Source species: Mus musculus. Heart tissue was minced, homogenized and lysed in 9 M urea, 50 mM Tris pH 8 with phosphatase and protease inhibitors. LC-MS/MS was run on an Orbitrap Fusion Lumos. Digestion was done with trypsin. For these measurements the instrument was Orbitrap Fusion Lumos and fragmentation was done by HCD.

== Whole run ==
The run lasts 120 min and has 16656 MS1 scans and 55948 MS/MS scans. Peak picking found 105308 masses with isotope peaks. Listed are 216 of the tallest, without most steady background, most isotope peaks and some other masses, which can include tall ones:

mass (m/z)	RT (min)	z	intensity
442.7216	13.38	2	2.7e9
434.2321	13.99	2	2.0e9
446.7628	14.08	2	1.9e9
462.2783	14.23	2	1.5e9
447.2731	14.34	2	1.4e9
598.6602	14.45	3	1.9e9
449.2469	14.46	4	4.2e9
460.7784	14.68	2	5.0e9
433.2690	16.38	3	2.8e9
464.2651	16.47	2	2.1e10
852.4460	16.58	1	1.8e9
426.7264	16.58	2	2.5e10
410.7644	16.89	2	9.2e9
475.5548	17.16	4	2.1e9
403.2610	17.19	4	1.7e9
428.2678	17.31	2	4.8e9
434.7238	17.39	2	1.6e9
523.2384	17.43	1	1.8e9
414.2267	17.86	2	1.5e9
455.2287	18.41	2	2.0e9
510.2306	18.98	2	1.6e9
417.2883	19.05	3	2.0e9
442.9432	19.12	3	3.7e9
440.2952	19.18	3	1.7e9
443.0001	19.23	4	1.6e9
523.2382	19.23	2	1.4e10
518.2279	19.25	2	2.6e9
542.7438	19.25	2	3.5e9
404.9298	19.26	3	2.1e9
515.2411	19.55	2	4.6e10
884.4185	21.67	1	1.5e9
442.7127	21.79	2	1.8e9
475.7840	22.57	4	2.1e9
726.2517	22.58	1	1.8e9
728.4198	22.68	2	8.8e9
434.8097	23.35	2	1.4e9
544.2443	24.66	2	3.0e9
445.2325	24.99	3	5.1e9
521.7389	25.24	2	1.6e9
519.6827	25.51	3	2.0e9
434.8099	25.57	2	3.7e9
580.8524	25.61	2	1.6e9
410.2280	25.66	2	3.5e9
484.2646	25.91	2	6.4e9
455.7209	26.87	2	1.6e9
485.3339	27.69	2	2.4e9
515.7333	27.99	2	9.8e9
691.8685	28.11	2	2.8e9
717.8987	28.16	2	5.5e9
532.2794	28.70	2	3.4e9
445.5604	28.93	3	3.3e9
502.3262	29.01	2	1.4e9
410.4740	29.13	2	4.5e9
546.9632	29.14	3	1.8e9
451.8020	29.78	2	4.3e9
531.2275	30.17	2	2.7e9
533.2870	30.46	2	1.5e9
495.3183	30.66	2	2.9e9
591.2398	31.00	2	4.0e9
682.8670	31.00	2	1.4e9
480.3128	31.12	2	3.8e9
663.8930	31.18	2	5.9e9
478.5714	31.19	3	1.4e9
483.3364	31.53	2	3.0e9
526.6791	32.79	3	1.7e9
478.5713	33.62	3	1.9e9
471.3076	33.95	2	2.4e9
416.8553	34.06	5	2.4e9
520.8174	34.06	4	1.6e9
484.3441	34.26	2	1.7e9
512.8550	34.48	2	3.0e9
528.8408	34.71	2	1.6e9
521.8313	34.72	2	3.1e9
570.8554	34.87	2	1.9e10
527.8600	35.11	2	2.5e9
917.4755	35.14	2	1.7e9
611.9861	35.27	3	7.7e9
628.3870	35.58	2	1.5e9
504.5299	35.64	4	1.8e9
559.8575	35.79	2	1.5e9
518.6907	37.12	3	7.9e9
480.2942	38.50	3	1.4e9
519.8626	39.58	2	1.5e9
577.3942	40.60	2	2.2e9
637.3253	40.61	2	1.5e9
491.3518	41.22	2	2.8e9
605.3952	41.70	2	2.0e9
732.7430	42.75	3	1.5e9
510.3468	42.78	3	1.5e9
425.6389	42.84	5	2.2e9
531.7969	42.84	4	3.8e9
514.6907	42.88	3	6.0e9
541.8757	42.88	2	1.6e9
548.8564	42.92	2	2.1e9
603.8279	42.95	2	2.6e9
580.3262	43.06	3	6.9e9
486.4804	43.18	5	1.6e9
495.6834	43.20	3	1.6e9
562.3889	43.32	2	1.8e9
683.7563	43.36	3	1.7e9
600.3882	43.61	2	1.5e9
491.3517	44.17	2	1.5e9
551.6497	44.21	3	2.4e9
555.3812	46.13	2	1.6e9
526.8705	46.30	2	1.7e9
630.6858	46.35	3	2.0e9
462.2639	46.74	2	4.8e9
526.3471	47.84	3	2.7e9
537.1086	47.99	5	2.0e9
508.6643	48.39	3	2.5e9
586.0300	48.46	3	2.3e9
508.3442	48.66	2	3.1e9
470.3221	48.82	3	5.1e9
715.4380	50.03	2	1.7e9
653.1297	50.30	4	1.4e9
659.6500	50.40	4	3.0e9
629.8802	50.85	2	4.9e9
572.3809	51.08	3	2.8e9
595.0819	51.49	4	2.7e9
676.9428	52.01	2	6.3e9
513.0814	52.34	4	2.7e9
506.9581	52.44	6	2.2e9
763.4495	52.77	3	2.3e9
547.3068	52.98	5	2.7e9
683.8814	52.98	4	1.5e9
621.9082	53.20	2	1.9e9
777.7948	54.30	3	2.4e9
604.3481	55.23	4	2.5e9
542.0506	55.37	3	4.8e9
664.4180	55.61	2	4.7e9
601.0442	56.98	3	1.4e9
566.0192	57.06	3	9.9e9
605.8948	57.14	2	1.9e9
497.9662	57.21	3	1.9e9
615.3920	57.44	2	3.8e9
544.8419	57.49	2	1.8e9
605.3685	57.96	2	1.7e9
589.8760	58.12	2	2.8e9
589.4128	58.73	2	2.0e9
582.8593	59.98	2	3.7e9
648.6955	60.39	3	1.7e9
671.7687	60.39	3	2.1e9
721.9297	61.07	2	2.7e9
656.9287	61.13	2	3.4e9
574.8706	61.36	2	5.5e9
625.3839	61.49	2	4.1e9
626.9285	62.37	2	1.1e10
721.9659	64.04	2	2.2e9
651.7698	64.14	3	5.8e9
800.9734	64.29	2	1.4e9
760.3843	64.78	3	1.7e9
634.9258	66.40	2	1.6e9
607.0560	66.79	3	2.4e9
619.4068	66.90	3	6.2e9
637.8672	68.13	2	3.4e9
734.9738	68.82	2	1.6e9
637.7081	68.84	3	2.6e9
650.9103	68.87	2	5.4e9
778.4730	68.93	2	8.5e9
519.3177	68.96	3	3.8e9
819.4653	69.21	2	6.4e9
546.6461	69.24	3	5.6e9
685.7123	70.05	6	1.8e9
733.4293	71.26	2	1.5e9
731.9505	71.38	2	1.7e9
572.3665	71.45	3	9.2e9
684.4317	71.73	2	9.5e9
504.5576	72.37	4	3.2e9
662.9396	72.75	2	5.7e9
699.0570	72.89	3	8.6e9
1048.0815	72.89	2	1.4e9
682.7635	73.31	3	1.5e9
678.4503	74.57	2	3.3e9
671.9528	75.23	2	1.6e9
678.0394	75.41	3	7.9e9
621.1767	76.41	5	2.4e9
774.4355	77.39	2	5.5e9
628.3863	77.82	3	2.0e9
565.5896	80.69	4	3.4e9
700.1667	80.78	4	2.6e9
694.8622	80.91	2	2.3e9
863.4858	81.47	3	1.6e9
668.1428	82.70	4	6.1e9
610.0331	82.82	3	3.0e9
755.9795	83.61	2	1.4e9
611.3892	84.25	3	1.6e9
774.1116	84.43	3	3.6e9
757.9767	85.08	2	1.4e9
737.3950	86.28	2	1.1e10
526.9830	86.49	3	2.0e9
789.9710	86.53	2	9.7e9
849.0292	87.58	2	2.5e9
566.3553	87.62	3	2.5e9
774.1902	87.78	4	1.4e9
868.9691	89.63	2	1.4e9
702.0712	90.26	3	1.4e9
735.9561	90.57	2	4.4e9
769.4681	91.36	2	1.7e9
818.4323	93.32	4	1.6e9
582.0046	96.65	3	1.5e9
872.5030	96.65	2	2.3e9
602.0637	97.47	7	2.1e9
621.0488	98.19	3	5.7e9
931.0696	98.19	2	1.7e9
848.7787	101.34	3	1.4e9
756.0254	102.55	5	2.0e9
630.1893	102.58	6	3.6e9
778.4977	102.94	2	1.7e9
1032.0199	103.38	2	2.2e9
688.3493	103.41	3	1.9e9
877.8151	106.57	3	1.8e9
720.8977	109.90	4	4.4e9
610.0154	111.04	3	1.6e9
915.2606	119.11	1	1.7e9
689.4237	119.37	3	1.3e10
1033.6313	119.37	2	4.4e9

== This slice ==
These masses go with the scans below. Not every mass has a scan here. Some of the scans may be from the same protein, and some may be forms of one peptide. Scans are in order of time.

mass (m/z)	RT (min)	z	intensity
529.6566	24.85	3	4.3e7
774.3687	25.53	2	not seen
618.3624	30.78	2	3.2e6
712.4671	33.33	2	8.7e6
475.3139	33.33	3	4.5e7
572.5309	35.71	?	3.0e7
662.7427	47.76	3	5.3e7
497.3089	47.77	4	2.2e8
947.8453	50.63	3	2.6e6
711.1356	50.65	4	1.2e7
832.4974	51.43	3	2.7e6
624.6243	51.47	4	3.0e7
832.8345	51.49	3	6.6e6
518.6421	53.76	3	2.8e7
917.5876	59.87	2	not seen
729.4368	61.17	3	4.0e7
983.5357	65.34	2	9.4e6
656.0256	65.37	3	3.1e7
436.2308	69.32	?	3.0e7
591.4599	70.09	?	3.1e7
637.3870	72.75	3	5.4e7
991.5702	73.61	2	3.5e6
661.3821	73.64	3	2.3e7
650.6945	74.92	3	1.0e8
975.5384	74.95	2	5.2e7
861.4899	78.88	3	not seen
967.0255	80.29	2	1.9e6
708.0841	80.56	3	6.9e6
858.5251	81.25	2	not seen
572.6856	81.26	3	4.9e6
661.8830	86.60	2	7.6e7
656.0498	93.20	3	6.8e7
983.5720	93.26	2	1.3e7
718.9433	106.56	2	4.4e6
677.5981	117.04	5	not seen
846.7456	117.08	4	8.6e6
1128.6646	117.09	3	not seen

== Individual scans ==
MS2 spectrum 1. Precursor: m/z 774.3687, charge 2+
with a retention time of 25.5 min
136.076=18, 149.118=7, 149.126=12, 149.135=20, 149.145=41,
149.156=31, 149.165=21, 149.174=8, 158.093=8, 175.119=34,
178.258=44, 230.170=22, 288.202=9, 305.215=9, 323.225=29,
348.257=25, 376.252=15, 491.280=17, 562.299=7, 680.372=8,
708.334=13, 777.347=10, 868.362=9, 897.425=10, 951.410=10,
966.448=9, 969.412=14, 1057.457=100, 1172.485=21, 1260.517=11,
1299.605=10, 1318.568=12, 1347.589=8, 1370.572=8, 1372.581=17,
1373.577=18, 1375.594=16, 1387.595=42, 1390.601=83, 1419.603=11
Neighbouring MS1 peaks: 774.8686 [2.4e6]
Labelled peaks:
y8: 1057.457
y1: 175.119
a1: 348.257
y9: 1172.485
immonium Y: 136.076
b2: 491.280
b1: 376.252
b6: 969.412
b4: 708.334
y7: 897.425
b5: 868.362
intact tag: 305.215
y2: 288.202
y5: 680.372
y1-17: 158.093
y4-17: 562.299
Top candidate: [TMTpro]-ADC[Carbamidomethyl]GC[Carbamidomethyl]TYQLR (high, 99%)
Source protein: F-box only protein 6 (Fbxo6, Q9QZN4)

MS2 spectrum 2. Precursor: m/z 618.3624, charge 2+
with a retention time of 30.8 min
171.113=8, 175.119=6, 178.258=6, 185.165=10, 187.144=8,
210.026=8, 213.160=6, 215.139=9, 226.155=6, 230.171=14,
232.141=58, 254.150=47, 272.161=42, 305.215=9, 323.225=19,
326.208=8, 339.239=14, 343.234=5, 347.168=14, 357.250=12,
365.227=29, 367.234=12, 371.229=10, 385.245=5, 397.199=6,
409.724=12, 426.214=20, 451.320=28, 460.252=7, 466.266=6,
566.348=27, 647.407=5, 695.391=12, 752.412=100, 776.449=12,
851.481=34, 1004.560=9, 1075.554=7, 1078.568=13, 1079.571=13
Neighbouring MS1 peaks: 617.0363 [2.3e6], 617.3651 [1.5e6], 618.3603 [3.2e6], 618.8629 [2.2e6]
Labelled peaks:
y4: 752.412
b3-18: 254.150
b3: 272.161
y5: 851.481
y1: 451.320
y2: 566.348
a4: 357.250
y3: 695.391
b4-18: 367.234
internal LV-28: 185.165
internal GTLV: 371.229
intact tag: 305.215
internal TL: 215.139
b2: 171.113
internal TL-28: 187.144
internal LV: 213.160
b4: 385.245
Top candidate: IGTLVGEDK[TMTpro] (high, 99%)
Source protein: NADH dehydrogenase [ubiquinone] 1 alpha subcomplex subunit 12 (Ndufa12, Q7TMF3)

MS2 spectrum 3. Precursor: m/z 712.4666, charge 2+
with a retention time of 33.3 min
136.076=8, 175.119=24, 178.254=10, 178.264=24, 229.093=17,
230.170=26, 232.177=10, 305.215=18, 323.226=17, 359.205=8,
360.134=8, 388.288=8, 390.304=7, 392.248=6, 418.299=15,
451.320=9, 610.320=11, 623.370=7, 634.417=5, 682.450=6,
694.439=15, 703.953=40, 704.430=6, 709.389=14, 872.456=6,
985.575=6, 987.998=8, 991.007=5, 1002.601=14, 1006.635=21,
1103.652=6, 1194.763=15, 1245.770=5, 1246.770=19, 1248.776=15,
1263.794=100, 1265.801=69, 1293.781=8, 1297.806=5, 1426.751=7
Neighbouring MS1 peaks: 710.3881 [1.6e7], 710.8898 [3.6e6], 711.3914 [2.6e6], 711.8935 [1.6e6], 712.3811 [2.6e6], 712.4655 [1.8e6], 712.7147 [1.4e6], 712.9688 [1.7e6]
Labelled peaks:
precursor-17^2: 703.953
y1: 175.119
y6: 1006.635
intact tag: 305.215
b1: 418.299
a1: 390.304
b4: 704.430
Top candidate: [TMTpro]-LANTLK[TMTpro]R (fairly high, 90%)
Source protein: Acetyl-coenzyme A synthetase 2-like, mitochondrial (Acss1, Q99NB1)

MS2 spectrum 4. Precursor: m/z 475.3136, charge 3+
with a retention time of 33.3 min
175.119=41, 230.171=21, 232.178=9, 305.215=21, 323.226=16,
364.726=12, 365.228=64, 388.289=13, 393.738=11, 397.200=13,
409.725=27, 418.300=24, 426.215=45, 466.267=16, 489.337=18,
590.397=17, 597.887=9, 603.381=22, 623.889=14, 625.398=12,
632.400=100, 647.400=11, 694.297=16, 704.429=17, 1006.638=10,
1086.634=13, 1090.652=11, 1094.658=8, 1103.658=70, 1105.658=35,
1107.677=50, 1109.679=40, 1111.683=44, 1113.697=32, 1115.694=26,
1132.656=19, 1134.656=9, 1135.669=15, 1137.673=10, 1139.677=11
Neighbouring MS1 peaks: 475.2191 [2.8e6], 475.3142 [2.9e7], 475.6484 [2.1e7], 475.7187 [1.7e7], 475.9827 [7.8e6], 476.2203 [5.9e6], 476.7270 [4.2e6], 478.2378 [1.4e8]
The same neutral mass as scan 3, in a different charge state and at about the same time. Shared peaks include that scan's b1, b4, y1 and y6.
Labelled peaks:
y1: 175.119
b1: 418.300
b3: 603.381
intact tag: 305.215
b2: 489.337
y2-17: 590.397
b4: 704.429
y6: 1006.638
Top candidate: [TMTpro]-LANTLK[TMTpro]R (high, 98%)
Source protein: Acetyl-coenzyme A synthetase 2-like, mitochondrial (Acss1, Q99NB1)

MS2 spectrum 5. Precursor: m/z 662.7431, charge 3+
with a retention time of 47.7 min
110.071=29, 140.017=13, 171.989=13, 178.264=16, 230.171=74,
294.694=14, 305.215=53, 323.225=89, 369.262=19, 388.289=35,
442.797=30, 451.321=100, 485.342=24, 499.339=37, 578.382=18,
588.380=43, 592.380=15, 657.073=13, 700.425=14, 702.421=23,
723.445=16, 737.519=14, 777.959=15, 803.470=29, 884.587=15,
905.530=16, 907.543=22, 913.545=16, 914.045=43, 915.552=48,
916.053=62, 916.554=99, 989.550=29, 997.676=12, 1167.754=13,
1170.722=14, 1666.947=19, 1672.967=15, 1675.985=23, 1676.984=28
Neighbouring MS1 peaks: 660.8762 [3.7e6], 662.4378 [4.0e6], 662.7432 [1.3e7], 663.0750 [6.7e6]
Labelled peaks:
y1: 451.321
intact tag: 305.215
y2: 588.380
b3^2: 499.339
b2^2: 442.797
y4: 803.470
y5: 989.550
immonium H: 110.071
y3: 702.421
b1^2: 369.262
b4^2: 592.380
b2: 884.587
y2^2: 294.694
b1: 737.519
precursor-17^3: 657.073
b3: 997.676
Top candidate: [TMTpro]-K[TMTpro]FIWTNHK[TMTpro] (high, 99%)
Source protein: NADH dehydrogenase [ubiquinone] 1 alpha subcomplex subunit 12 (Ndufa12, Q7TMF3)

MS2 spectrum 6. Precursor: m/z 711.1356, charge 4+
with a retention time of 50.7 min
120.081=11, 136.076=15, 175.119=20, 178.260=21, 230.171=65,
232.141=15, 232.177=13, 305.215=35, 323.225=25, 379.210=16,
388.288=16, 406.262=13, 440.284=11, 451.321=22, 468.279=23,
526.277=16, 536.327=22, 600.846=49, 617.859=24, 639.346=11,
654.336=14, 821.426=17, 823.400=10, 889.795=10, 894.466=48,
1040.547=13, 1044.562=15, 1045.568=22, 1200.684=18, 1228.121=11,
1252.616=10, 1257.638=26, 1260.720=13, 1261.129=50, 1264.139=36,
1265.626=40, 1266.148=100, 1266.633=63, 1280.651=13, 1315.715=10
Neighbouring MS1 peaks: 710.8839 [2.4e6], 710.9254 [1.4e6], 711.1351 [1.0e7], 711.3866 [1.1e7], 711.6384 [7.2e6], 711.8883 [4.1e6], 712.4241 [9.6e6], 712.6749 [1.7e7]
Labelled peaks:
y7^2: 600.846
intact tag: 305.215
b5^2: 617.859
b1: 468.279
b4^2: 536.327
y1: 175.119
y7: 1200.684
b8^2: 821.426
y3: 379.210
y4: 526.277
y2: 232.141
immonium Y: 136.076
y5: 654.336
a1: 440.284
immonium F: 120.081
b3: 639.346
y8: 1315.715
Top candidate: [TMTpro]-YGNK[TMTpro]YYEDNK[TMTpro]QFFGR (high, 99%)
Source protein: NADH dehydrogenase [ubiquinone] 1 alpha subcomplex subunit 12 (Ndufa12, Q7TMF3)

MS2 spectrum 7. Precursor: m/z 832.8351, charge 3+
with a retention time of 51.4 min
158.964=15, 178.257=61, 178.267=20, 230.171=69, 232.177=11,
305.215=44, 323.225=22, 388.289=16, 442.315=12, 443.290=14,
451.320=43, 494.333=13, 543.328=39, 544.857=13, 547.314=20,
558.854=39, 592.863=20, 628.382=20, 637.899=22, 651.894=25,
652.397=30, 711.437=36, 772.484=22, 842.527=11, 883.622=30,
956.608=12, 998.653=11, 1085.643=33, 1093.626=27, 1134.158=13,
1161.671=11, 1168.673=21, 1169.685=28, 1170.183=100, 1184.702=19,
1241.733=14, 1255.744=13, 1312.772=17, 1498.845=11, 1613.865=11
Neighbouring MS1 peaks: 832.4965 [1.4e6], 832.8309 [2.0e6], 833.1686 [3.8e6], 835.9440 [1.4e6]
Labelled peaks:
intact tag: 305.215
y1: 451.320
b4^2: 558.854
y3: 711.437
b5^2 13C: 652.397
y7: 1093.626
b5^2: 651.894
y7^2: 547.314
b3^2: 494.333
Top candidate: [TMTpro]-K[TMTpro]IHEWVPPSTPYK[TMTpro] selected as M+2 (fairly high, 90%)
Source protein: NADH dehydrogenase [ubiquinone] 1 alpha subcomplex subunit 12 (Ndufa12, Q7TMF3)

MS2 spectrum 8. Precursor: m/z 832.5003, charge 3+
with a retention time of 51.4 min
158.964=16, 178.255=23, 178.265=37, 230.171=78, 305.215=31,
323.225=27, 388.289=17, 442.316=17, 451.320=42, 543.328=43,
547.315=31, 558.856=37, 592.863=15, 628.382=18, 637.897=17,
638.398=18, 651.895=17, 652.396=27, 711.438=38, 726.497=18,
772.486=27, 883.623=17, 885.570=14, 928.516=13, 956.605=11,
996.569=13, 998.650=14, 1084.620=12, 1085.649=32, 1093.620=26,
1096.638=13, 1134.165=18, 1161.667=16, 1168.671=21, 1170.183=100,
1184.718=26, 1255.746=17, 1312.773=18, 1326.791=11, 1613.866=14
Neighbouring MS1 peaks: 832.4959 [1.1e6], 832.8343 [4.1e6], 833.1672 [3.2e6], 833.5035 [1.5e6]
Labelled peaks:
y1: 451.320
y3: 711.438
b4^2: 558.856
intact tag: 305.215
y7^2: 547.315
b5^2 13C: 652.396
y7: 1093.620
b5^2: 651.895
y6: 996.569
Top candidate: [TMTpro]-K[TMTpro]IHEWVPPSTPYK[TMTpro] selected as M+1 (fairly high, 90%)
Source protein: NADH dehydrogenase [ubiquinone] 1 alpha subcomplex subunit 12 (Ndufa12, Q7TMF3)

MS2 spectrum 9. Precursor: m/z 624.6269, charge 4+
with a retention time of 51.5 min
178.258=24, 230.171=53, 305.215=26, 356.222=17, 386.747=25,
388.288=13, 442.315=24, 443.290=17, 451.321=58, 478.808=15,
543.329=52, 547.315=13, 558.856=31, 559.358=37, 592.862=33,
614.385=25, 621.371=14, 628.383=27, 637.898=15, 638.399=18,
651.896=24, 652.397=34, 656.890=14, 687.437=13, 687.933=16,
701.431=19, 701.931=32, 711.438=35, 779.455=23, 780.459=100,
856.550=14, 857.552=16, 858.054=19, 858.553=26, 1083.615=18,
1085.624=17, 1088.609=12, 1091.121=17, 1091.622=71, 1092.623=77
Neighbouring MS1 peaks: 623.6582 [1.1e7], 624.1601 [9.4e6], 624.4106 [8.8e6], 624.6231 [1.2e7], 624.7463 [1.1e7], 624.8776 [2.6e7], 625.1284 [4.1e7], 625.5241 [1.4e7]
Labelled peaks:
y1: 451.321
b4^2 13C: 559.358
y3: 711.438
b5^2 13C: 652.397
b6^2 13C: 701.931
b4^2: 558.856
intact tag: 305.215
y2: 614.385
b5^2: 651.896
b6^2: 701.431
y3^2: 356.222
y7^2: 547.315
Top candidate: [TMTpro]-K[TMTpro]IHEWVPPSTPYK[TMTpro] selected as M+1 (high, 99%)
Source protein: NADH dehydrogenase [ubiquinone] 1 alpha subcomplex subunit 12 (Ndufa12, Q7TMF3)

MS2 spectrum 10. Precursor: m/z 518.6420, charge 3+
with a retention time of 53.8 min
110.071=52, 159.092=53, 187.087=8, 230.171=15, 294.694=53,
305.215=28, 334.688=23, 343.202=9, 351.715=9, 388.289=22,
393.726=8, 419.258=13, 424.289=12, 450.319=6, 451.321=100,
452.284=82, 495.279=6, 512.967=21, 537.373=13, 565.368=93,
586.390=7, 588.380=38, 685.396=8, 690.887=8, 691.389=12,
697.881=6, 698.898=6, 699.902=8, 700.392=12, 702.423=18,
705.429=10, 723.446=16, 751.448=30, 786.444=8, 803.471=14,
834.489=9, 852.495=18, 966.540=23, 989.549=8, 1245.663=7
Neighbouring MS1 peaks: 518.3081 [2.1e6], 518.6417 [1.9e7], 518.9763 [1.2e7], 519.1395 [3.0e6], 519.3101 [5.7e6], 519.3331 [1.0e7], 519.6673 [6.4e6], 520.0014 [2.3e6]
Against scan 5, this peptide measures about 432.30 Da lighter. Recurring here: scan 5's y1, y2, y2^2, y3, y4 and y5. Shifted by that mass: scan 5's b2 to 452.284 (b1 here), b3 to 565.368 (b2 here).
Labelled peaks:
y1: 451.321
b2: 565.368
b1: 452.284
immonium W: 159.092
y2^2: 294.694
immonium H: 110.071
y2: 588.380
b3: 751.448
intact tag: 305.215
b5: 966.540
precursor-17^3: 512.967
y3: 702.423
b4: 852.495
a3: 723.446
y4: 803.471
a2: 537.373
a1: 424.289
y3-17^2: 343.202
y3^2: 351.715
b4-18: 834.489
y5: 989.549
y3-17: 685.396
y4-17^2: 393.726
y4-17: 786.444
y5^2: 495.279
Top candidate: [TMTpro]-FIWTNHK[TMTpro] (high, 99%)
Source protein: NADH dehydrogenase [ubiquinone] 1 alpha subcomplex subunit 12 (Ndufa12, Q7TMF3)

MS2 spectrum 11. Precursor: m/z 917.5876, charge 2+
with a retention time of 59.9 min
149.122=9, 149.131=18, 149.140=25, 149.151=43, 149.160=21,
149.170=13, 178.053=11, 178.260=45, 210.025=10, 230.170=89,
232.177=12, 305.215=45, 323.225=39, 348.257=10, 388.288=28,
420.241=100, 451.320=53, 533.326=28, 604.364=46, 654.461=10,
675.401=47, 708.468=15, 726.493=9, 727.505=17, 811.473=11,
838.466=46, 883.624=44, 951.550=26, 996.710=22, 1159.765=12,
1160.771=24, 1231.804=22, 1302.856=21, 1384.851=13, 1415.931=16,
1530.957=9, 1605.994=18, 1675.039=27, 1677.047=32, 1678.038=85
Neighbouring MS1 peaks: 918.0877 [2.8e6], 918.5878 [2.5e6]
Labelled peaks:
b1: 420.241
y1: 451.320
b4: 675.401
b5: 838.466
b3: 604.364
intact tag: 305.215
y2: 883.624
b2: 533.326
b6: 951.550
y3: 996.710
y4: 1159.765
Top candidate: [TMTpro]-DIAAYIK[TMTpro]K[TMTpro] (high, 99%)
Source protein: Dynein light chain 2, cytoplasmic (Dynll2, Q9D0M5)

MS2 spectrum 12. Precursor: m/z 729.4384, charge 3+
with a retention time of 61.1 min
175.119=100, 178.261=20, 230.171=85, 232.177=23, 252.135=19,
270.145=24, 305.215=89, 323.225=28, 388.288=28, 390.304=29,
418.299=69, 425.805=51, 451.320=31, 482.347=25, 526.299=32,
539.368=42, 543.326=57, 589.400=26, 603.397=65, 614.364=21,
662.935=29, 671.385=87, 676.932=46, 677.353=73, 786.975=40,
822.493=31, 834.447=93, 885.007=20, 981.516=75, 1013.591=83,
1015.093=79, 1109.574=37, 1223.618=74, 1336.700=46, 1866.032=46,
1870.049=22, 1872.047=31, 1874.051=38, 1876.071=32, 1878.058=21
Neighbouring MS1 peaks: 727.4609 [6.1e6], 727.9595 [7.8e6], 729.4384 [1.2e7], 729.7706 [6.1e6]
Labelled peaks:
y1: 175.119
y8: 834.447
intact tag: 305.215
y7: 671.385
y9: 981.516
y11: 1223.618
b1: 418.299
b5^2: 603.397
y5: 543.326
b2^2: 425.805
y12: 1336.700
b6^2: 676.932
b4^2: 539.368
b8^2: 786.975
y10: 1109.574
y5-17: 526.299
b9^2: 822.493
a1: 390.304
b3^2: 482.347
internal APT: 270.145
y6: 614.364
y13^2: 885.007
internal APT-18: 252.135
Top candidate: [TMTpro]-LK[TMTpro]INQFYGAPTAVR (high, 99%)
Source protein: Acetyl-coenzyme A synthetase 2-like, mitochondrial (Acss1, Q99NB1)

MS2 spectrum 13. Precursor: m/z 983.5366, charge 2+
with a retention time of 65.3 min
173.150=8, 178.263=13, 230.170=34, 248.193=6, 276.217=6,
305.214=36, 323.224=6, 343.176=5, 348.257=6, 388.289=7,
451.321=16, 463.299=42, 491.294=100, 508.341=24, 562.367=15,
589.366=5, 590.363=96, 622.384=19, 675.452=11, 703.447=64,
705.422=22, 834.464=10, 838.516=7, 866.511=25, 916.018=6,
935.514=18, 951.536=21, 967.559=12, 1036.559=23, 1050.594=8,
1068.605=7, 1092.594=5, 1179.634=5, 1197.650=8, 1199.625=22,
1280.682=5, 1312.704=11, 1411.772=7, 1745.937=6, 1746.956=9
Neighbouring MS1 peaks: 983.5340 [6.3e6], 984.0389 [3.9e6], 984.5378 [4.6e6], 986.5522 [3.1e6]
Labelled peaks:
b1: 491.294
b2: 590.363
b3: 703.447
a1: 463.299
intact tag: 305.214
b4: 866.511
y2: 508.341
y7-64: 1036.559
y8-64: 1199.625
y4-64: 705.422
precursor-64^2: 951.536
y3: 622.384
y6-64: 935.514
y1: 451.321
a2: 562.367
b5: 967.559
y9-64: 1312.704
a3: 675.452
y5-64: 834.464
b7: 1197.650
b6-18: 1050.594
y10-64: 1411.772
a4: 838.516
b6: 1068.605
b7-18: 1179.634
b8-64: 1280.682
Top candidate: [TMTpro]-WVIYTTEM[Oxidation]NGK[TMTpro] (high, 99%)
Source protein: NADH dehydrogenase [ubiquinone] 1 alpha subcomplex subunit 12 (Ndufa12, Q7TMF3)

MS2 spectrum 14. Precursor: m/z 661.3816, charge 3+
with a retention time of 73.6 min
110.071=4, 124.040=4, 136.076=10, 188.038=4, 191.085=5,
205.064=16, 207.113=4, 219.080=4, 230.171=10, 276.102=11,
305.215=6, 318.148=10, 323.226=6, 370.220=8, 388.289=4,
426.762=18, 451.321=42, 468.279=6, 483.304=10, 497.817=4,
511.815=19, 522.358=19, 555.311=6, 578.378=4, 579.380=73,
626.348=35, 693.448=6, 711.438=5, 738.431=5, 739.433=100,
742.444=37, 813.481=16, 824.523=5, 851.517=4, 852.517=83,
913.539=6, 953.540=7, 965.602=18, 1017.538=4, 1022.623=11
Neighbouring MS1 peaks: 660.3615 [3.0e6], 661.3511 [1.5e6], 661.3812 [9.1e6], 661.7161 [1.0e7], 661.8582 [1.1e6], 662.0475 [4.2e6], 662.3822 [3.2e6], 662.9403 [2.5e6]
Labelled peaks:
b4: 739.433
b5: 852.517
y3: 579.380
y1: 451.321
y4: 742.444
b3: 626.348
y2: 522.358
b6: 965.602
internal GM[Oxidation]: 205.064
y5: 813.481
internal GM[Oxidation]A: 276.102
b7: 1022.623
immonium Y: 136.076
internal IGM[Oxidation]: 318.148
y7-64: 953.540
b1: 468.279
intact tag: 305.215
b2: 555.311
a4: 711.438
internal M[Oxidation]A-28: 191.085
a5: 824.523
internal M[Oxidation]A: 219.080
y7: 1017.538
Top candidate: [TMTpro]-YSALIIGM[Oxidation]AYGAK[TMTpro] (high, 99%)
Source protein: ATP synthase F(0) complex subunit e, mitochondrial (Atp5me, Q06185)

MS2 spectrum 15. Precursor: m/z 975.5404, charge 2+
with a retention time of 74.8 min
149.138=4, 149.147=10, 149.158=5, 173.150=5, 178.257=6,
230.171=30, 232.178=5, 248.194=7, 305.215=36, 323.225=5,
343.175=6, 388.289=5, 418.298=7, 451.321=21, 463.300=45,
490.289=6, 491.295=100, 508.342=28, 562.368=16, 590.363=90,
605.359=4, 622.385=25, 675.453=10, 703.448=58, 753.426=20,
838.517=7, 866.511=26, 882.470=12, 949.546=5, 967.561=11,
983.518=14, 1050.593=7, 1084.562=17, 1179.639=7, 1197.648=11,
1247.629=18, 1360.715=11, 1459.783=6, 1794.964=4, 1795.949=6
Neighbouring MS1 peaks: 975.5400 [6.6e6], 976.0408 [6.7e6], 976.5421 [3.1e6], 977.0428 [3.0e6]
Relative to scan 13, the neutral mass is about 15.99 Da lighter. Recurring here: scan 13's b2, b3, b4, b5, b7, y1, y2 and y3.
Labelled peaks:
b1: 491.295
b2: 590.363
b3: 703.448
a1: 463.300
intact tag: 305.215
y2: 508.342
b4: 866.511
y3: 622.385
y1: 451.321
y4: 753.426
y8: 1247.629
y7: 1084.562
a2: 562.368
y6: 983.518
y5: 882.470
y9: 1360.715
b5: 967.561
b7: 1197.648
a3: 675.453
a4: 838.517
b7-18: 1179.639
b6-18: 1050.593
y10: 1459.783
b5-18: 949.546
y3-17: 605.359
Top candidate: [TMTpro]-WVIYTTEMNGK[TMTpro] (high, 99%)
Source protein: NADH dehydrogenase [ubiquinone] 1 alpha subcomplex subunit 12 (Ndufa12, Q7TMF3)

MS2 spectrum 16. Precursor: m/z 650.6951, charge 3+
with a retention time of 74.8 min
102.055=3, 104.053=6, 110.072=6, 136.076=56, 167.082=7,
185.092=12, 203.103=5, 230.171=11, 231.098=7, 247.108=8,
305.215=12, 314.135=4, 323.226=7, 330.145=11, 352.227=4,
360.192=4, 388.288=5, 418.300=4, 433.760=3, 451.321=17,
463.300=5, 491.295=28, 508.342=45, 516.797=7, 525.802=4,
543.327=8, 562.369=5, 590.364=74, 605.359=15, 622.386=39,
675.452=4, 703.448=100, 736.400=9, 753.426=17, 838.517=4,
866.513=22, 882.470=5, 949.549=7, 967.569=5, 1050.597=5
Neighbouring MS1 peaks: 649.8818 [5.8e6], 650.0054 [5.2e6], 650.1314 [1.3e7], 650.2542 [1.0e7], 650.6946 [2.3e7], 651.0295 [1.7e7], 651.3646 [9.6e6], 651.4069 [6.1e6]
Same neutral mass as scan 15, in a different charge state and at about the same time. Recurring here: that scan's b2, b3, b4, y1, y2, y3, y4 and y5.
Labelled peaks:
b3: 703.448
b2: 590.364
immonium Y: 136.076
y2: 508.342
y3: 622.386
b1: 491.295
b4: 866.513
y1: 451.321
y4: 753.426
y3-17: 605.359
internal TT-18: 185.092
intact tag: 305.215
y4-17: 736.400
internal TE: 231.098
b5-18: 949.549
immonium M: 104.053
internal TT: 203.103
a1: 463.300
y5: 882.470
b6-18: 1050.597
a2: 562.369
a3: 675.452
a4: 838.517
immonium E: 102.055
Top candidate: [TMTpro]-WVIYTTEMNGK[TMTpro] (high, 99%)
Source protein: NADH dehydrogenase [ubiquinone] 1 alpha subcomplex subunit 12 (Ndufa12, Q7TMF3)

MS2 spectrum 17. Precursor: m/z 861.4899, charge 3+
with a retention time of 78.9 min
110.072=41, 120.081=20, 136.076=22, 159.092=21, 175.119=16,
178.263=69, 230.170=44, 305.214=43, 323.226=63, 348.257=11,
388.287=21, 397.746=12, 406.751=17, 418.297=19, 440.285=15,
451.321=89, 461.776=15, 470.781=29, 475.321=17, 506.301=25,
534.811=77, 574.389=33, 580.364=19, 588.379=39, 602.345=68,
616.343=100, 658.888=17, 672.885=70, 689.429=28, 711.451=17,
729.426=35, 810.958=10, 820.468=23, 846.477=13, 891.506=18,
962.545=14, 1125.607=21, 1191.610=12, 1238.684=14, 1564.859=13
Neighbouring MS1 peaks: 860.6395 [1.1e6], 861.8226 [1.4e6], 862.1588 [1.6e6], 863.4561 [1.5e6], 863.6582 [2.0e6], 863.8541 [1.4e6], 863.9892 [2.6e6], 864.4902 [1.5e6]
Labelled peaks:
b9^2: 616.343
y1: 451.321
b8^2: 534.811
b10^2: 672.885
intact tag: 305.214
immonium H: 110.072
y2: 588.379
b11^2: 729.426
b3: 574.389
b6^2: 470.781
y3: 689.429
b7^2: 506.301
y4: 820.468
immonium Y: 136.076
y7: 1125.607
y5: 891.506
b2: 475.321
b5^2: 406.751
b4: 711.451
b6-18^2: 461.776
y6: 962.545
y8: 1238.684
b13^2: 846.477
b5-18^2: 397.746
b12^2: 810.958
Top candidate: [TMTpro]-GLVHTQAGYLLYAAMTHK[TMTpro] (high, 99%)
Source protein: Acetyl-coenzyme A synthetase 2-like, mitochondrial (Acss1, Q99NB1)

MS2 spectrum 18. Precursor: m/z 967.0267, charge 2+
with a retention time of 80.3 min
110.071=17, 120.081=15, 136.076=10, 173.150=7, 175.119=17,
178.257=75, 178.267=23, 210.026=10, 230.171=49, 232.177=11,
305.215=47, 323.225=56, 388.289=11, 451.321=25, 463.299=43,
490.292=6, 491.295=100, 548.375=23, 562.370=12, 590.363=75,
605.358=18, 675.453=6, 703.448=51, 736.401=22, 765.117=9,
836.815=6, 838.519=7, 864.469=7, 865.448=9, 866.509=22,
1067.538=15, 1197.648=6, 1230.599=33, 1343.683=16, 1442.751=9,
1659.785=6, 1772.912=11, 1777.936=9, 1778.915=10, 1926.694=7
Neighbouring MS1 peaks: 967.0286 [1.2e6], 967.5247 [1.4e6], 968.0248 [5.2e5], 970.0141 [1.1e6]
Relative to scan 16, this peptide measures about 17.02 Da lighter. The peaks in common include scan 16's b1, b2, b3, b4 and y1. Moved by the same mass: that scan's y3 to 605.358, y4 to 736.401, y5 to 865.448.
Labelled peaks:
b1: 491.295
b2: 590.363
b3: 703.448
intact tag: 305.215
a1: 463.299
y8: 1230.599
y1: 451.321
y4: 736.401
b4: 866.509
y3: 605.358
y9: 1343.683
y7: 1067.538
a2: 562.370
immonium Y: 136.076
y5: 865.448
y10: 1442.751
a4: 838.519
b7: 1197.648
a3: 675.453
Top candidate: [TMTpro]-WVIYTTEMN[Ammonia-loss]GK[TMTpro] (medium, 75%)
Source protein: NADH dehydrogenase [ubiquinone] 1 alpha subcomplex subunit 12 (Ndufa12, Q7TMF3), if the peptide is right

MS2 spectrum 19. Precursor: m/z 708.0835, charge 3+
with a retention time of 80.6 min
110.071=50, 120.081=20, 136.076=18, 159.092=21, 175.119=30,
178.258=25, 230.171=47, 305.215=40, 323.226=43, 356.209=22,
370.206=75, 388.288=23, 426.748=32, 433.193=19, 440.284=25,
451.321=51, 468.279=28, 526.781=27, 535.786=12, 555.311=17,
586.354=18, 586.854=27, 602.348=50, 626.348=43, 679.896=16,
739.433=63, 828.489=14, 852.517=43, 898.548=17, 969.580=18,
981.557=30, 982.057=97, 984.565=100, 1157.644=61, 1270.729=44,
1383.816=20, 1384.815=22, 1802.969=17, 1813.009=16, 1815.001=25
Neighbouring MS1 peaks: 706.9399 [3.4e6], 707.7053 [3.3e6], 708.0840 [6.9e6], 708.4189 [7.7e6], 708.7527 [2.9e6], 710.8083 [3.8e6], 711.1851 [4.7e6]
Relative to scan 14, this peptide measures about 140.11 Da heavier. The peaks in common include that scan's b1, b2, b3, b4 and b5. Moved by the same mass: scan 14's y7 to 1157.644 (y8 here).
Labelled peaks:
b4: 739.433
y8: 1157.644
y9: 1270.729
b3: 626.348
b5: 852.517
intact tag: 305.215
y1: 175.119
b1: 468.279
a1: 440.284
y10 13C: 1384.815
y10: 1383.816
y6: 969.580
immonium Y: 136.076
b2: 555.311
y5: 898.548
Top candidate: [TMTpro]-YSALIIGMAYGAK[TMTpro]R (high, 99%)
Source protein: ATP synthase F(0) complex subunit e, mitochondrial (Atp5me, Q06185)

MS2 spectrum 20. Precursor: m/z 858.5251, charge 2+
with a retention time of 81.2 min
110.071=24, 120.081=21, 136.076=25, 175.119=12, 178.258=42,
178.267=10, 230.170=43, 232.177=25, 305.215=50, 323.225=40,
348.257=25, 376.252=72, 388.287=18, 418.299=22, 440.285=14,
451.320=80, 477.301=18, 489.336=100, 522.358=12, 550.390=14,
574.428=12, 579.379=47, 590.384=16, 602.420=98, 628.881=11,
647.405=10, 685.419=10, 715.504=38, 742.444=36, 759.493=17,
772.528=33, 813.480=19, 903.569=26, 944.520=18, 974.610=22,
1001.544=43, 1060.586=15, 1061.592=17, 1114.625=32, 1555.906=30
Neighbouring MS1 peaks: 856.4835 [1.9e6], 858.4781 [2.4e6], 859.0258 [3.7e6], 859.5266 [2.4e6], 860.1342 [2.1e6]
Relative to scan 14, the neutral mass is about 266.09 Da lighter. The peaks in common include that scan's y1, y2, y3, y4 and y5.
Labelled peaks:
b2: 489.336
b3: 602.420
y1: 451.320
b1: 376.252
intact tag: 305.215
y3: 579.379
y7: 1001.544
b4: 715.504
y4: 742.444
b5: 772.528
y8: 1114.625
b6: 903.569
a1: 348.257
immonium Y: 136.076
b7: 974.610
y5: 813.480
y6: 944.520
y2: 522.358
a3: 574.428
Top candidate: [TMTpro]-ALIIGMAYGAK[TMTpro] (high, 99%)
Source protein: ATP synthase F(0) complex subunit e, mitochondrial (Atp5me, Q06185)

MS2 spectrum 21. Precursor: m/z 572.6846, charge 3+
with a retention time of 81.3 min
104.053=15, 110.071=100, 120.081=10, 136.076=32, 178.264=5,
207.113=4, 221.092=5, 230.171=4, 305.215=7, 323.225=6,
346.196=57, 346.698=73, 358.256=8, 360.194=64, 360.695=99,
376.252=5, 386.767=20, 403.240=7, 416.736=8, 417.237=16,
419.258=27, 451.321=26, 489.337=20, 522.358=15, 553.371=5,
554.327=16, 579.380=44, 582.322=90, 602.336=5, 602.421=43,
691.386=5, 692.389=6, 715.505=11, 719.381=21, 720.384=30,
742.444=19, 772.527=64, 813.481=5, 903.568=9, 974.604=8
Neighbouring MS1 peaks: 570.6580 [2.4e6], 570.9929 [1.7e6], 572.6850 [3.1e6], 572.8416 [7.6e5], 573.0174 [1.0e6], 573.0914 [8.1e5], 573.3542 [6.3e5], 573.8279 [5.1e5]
The same neutral mass as scan 20, at another charge and at about the same time. Shared peaks include that scan's b5, b6, b7, y1, y2, y3, y4 and y5.
Labelled peaks:
b5: 772.527
y3: 579.380
b3: 602.421
immonium Y: 136.076
y1: 451.321
b2: 489.337
y4: 742.444
y2: 522.358
immonium M: 104.053
b4: 715.505
b6: 903.568
b7: 974.604
intact tag: 305.215
b1: 376.252
y5: 813.481
Top candidate: [TMTpro]-ALIIGMAYGAK[TMTpro] (high, 99%)
Source protein: ATP synthase F(0) complex subunit e, mitochondrial (Atp5me, Q06185)

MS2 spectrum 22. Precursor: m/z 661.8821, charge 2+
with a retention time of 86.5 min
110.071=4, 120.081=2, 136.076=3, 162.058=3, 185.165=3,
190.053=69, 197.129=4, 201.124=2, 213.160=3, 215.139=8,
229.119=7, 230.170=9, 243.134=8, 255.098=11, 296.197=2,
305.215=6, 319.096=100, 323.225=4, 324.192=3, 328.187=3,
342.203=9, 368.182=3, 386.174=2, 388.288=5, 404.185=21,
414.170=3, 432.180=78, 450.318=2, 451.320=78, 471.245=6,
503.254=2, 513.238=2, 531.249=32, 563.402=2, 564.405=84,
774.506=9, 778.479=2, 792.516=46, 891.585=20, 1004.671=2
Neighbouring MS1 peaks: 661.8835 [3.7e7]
Labelled peaks:
b2: 319.096
y2: 564.405
b3: 432.180
y1: 451.320
b1: 190.053
y4: 792.516
b4: 531.249
a3: 404.185
y5: 891.585
b2-64: 255.098
y4-18: 774.506
internal ELV: 342.203
internal EL: 243.134
internal EL-28: 215.139
internal VE: 229.119
internal ELVE: 471.245
intact tag: 305.215
b3-64: 368.182
internal LV: 213.160
internal ELV-18: 324.192
b3-18: 414.170
internal LV-28: 185.165
a1: 162.058
internal VEV: 328.187
a4: 503.254
b4-18: 513.238
y6: 1004.671
internal VE-28: 201.124
Top candidate: [Acetyl]-M[Oxidation]ELVEVLK[TMTpro] (high, 99%)
Source protein: NADH dehydrogenase [ubiquinone] 1 alpha subcomplex subunit 12 (Ndufa12, Q7TMF3)

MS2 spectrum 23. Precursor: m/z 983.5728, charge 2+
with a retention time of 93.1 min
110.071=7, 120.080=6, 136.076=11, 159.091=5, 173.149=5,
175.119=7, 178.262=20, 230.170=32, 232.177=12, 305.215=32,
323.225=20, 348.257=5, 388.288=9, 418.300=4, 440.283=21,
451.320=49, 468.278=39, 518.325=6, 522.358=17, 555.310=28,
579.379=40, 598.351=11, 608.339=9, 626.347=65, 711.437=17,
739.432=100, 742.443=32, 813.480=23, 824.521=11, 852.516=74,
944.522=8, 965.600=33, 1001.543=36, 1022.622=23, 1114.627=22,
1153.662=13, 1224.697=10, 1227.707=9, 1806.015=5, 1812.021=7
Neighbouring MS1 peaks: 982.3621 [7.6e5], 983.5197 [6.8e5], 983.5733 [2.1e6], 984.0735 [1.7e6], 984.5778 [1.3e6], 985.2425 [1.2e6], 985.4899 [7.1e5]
Against scan 14, the neutral mass is about 15.99 Da lighter. Shared peaks include that scan's b5, b6, b7, y1, y2, y3, y4 and y5. Shifted by that mass: scan 14's y7 to 1001.543.
Labelled peaks:
b4: 739.432
b5: 852.516
b3: 626.347
y1: 451.320
y3: 579.379
b1: 468.278
y7: 1001.543
b6: 965.600
y4: 742.443
intact tag: 305.215
b2: 555.310
b7: 1022.622
y5: 813.480
y8: 1114.627
a1: 440.283
y2: 522.358
a4: 711.437
b8: 1153.662
immonium Y: 136.076
a5: 824.521
a3: 598.351
b9: 1224.697
b3-18: 608.339
y9: 1227.707
y6: 944.522
Top candidate: [TMTpro]-YSALIIGMAYGAK[TMTpro] (high, 99%)
Source protein: ATP synthase F(0) complex subunit e, mitochondrial (Atp5me, Q06185)

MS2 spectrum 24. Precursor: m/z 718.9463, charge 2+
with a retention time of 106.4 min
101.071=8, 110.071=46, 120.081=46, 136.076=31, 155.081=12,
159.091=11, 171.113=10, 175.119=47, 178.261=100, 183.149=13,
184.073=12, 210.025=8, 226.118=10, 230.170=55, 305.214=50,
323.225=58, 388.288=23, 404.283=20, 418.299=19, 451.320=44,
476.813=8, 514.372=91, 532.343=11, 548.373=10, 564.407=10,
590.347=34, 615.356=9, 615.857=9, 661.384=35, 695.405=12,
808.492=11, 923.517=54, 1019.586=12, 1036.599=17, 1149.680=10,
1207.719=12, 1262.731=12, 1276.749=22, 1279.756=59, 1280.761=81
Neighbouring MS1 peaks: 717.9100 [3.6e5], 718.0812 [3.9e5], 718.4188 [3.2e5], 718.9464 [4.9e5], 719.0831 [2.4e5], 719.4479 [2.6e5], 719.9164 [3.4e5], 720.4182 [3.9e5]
Labelled peaks:
y4: 514.372
b5: 923.517
intact tag: 305.214
y1: 175.119
immonium Y: 136.076
b1: 418.299
b6: 1036.599
b3: 695.405
y8: 1019.586
b2: 532.343
b4: 808.492
b7: 1149.680
Top candidate: [TMTpro]-LNYLDILLR (high, 99%)
Source protein: Integrin alpha-6 (Itga6, Q61739)

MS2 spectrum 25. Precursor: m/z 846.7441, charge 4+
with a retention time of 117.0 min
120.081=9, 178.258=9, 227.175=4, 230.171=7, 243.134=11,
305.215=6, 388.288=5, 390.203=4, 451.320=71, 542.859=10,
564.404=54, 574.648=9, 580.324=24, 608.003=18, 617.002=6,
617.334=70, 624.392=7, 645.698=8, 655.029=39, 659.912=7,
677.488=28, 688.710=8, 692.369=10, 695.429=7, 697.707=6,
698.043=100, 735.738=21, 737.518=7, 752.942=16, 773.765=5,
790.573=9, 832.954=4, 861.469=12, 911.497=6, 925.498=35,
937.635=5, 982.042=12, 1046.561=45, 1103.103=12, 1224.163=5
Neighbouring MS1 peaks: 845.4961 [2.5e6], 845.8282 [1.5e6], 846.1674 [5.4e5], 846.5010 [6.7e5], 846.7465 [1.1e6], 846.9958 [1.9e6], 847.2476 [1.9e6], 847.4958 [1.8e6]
Labelled peaks:
b13^3: 698.043
y1: 451.320
b11^3: 617.334
y2: 564.404
b13^2: 1046.561
b12^3: 655.029
b11^2: 925.498
y3: 677.488
b14^3: 735.738
b8^2: 752.942
b12^2: 982.042
b14^2: 1103.103
b10^2: 861.469
internal LE: 243.134
b4^2: 542.859
immonium F: 120.081
y4: 790.573
b10^3: 574.648
b7^2: 695.429
b6^2: 659.912
b1: 737.518
b5^2: 624.392
intact tag: 305.215
b16^2: 1224.163
y5: 937.635
b9^2: 832.954
internal IL: 227.175
internal LEF: 390.203
Top candidate: [TMTpro]-K[TMTpro]PLHYAADC[Carbamidomethyl]GQLEILEFLLLK[TMTpro] (high, 99%)
Source protein: Myotrophin (Mtpn, P62774)

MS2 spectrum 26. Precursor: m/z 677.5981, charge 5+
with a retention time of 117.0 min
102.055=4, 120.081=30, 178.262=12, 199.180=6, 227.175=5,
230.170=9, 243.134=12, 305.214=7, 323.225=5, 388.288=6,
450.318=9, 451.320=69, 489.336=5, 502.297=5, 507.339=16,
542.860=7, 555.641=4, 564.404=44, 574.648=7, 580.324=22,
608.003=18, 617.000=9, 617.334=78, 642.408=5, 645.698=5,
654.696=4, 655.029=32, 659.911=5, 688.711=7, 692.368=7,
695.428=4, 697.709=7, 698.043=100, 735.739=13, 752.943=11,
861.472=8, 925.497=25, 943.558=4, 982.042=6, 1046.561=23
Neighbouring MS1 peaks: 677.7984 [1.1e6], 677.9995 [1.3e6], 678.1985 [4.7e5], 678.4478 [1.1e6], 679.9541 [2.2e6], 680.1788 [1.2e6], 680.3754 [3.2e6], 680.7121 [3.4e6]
Same neutral mass as scan 25, at another charge and at about the same time. The peaks in common include scan 25's b11^3, b12^2, b12^3, b13^2, b13^3, b14^3, y1 and y2.
Labelled peaks:
b13^3: 698.043
b11^3: 617.334
y1: 451.320
y2: 564.404
b12^3: 655.029
immonium F: 120.081
b11^2: 925.497
b13^2: 1046.561
b14^3: 735.739
internal LE: 243.134
b8^2: 752.943
b10^2: 861.472
b10^3: 574.648
b4^2: 542.860
intact tag: 305.214
b12^2: 982.042
internal IL-28: 199.180
internal IL: 227.175
b8^3: 502.297
b6^2: 659.911
immonium E: 102.055
b9^3: 555.641
b7^2: 695.428
Top candidate: [TMTpro]-K[TMTpro]PLHYAADC[Carbamidomethyl]GQLEILEFLLLK[TMTpro] (high, 99%)
Source protein: Myotrophin (Mtpn, P62774)

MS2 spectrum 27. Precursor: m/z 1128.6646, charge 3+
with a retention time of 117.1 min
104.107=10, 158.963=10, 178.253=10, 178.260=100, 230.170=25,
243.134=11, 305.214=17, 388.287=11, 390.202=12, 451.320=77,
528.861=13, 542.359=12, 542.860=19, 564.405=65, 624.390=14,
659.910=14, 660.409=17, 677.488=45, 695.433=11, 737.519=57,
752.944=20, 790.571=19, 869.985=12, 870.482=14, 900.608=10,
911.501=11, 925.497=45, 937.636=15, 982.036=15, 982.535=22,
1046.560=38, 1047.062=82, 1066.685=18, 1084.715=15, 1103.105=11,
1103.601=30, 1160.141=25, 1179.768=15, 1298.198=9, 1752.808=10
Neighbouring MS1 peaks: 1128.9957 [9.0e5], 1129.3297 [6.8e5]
Same neutral mass as scan 26, in a different charge state and at about the same time. The peaks in common include that scan's b6^2, b7^2, b8^2, b11^2, b12^2, b13^2, y1 and y2.
Labelled peaks:
b13^2 13C: 1047.062
y1: 451.320
y2: 564.405
b1: 737.519
y3: 677.488
b11^2: 925.497
b13^2: 1046.560
b12^2 13C: 982.535
b8^2: 752.944
y4: 790.571
b4^2: 542.860
y6: 1066.685
intact tag: 305.214
b6^2 13C: 660.409
y5: 937.636
b12^2: 982.036
b4: 1084.715
y7: 1179.768
b6^2: 659.910
b5^2: 624.390
internal LEF: 390.202
internal LE: 243.134
b14^2: 1103.105
b7^2: 695.433
Top candidate: [TMTpro]-K[TMTpro]PLHYAADC[Carbamidomethyl]GQLEILEFLLLK[TMTpro] (high, 99%)
Source protein: Myotrophin (Mtpn, P62774)

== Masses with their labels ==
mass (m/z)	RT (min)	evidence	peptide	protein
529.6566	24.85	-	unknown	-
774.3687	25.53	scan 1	[TMTpro]-ADC[Carbamidomethyl]GC[Carbamidomethyl]TYQLR	Fbxo6
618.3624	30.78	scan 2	IGTLVGEDK[TMTpro]	Ndufa12
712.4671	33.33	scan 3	[TMTpro]-LANTLK[TMTpro]R	Acss1
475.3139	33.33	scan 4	[TMTpro]-LANTLK[TMTpro]R	Acss1
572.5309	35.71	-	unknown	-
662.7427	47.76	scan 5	[TMTpro]-K[TMTpro]FIWTNHK[TMTpro]	Ndufa12
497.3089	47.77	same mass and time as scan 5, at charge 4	[TMTpro]-K[TMTpro]FIWTNHK[TMTpro]	Ndufa12
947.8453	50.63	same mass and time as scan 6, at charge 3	[TMTpro]-YGNK[TMTpro]YYEDNK[TMTpro]QFFGR	Ndufa12
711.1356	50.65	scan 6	[TMTpro]-YGNK[TMTpro]YYEDNK[TMTpro]QFFGR	Ndufa12
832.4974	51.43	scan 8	[TMTpro]-K[TMTpro]IHEWVPPSTPYK[TMTpro] selected as M+1	Ndufa12
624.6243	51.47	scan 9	[TMTpro]-K[TMTpro]IHEWVPPSTPYK[TMTpro] selected as M+1	Ndufa12
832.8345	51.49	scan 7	[TMTpro]-K[TMTpro]IHEWVPPSTPYK[TMTpro] selected as M+2	Ndufa12
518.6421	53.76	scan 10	[TMTpro]-FIWTNHK[TMTpro]	Ndufa12
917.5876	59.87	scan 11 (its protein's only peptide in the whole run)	[TMTpro]-DIAAYIK[TMTpro]K[TMTpro]	Dynll2 (rests on one peptide)
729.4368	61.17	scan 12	[TMTpro]-LK[TMTpro]INQFYGAPTAVR	Acss1
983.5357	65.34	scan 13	[TMTpro]-WVIYTTEM[Oxidation]NGK[TMTpro]	Ndufa12
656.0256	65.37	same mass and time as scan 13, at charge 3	[TMTpro]-WVIYTTEM[Oxidation]NGK[TMTpro]	Ndufa12
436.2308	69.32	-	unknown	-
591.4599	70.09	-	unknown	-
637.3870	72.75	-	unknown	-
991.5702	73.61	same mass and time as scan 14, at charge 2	[TMTpro]-YSALIIGM[Oxidation]AYGAK[TMTpro]	Atp5me
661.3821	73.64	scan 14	[TMTpro]-YSALIIGM[Oxidation]AYGAK[TMTpro]	Atp5me
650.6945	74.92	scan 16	[TMTpro]-WVIYTTEMNGK[TMTpro]	Ndufa12
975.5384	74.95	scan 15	[TMTpro]-WVIYTTEMNGK[TMTpro]	Ndufa12
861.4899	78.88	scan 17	[TMTpro]-GLVHTQAGYLLYAAMTHK[TMTpro]	Acss1
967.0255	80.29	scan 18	[TMTpro]-WVIYTTEMN[Ammonia-loss]GK[TMTpro] (uncertain)	Ndufa12, if the peptide is right
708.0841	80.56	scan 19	[TMTpro]-YSALIIGMAYGAK[TMTpro]R	Atp5me
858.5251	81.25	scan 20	[TMTpro]-ALIIGMAYGAK[TMTpro]	Atp5me
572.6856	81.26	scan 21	[TMTpro]-ALIIGMAYGAK[TMTpro]	Atp5me
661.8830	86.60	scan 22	[Acetyl]-M[Oxidation]ELVEVLK[TMTpro]	Ndufa12
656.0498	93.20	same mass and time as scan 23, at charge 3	[TMTpro]-YSALIIGMAYGAK[TMTpro]	Atp5me
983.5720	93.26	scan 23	[TMTpro]-YSALIIGMAYGAK[TMTpro]	Atp5me
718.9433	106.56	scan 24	[TMTpro]-LNYLDILLR	Itga6
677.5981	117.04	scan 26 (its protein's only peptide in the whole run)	[TMTpro]-K[TMTpro]PLHYAADC[Carbamidomethyl]GQLEILEFLLLK[TMTpro]	Mtpn (rests on one peptide)
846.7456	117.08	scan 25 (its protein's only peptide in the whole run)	[TMTpro]-K[TMTpro]PLHYAADC[Carbamidomethyl]GQLEILEFLLLK[TMTpro]	Mtpn (rests on one peptide)
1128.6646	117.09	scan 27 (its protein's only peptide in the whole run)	[TMTpro]-K[TMTpro]PLHYAADC[Carbamidomethyl]GQLEILEFLLLK[TMTpro]	Mtpn (rests on one peptide)

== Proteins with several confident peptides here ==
- Scans 2, 5, 6, 7, 8, 9, 10, 13, 15, 16 and 22: 7 peptides of NADH dehydrogenase [ubiquinone] 1 alpha subcomplex subunit 12 (Ndufa12, Q7TMF3). These scans cover residues 1-8, 35-58, 61-71, 107-114 and 133-145 of its 145 residues. Scan 18 may belong here too.
- Scans 3, 4, 12 and 17: 3 peptides of Acetyl-coenzyme A synthetase 2-like, mitochondrial (Acss1, Q99NB1). These scans cover residues 146-152, 296-313 and 372-385 of its 682 residues.
- Scans 14, 19, 20, 21 and 23: 3 peptides of ATP synthase F(0) complex subunit e, mitochondrial (Atp5me, Q06185). These scans cover residues 16-29 of its 71 residues.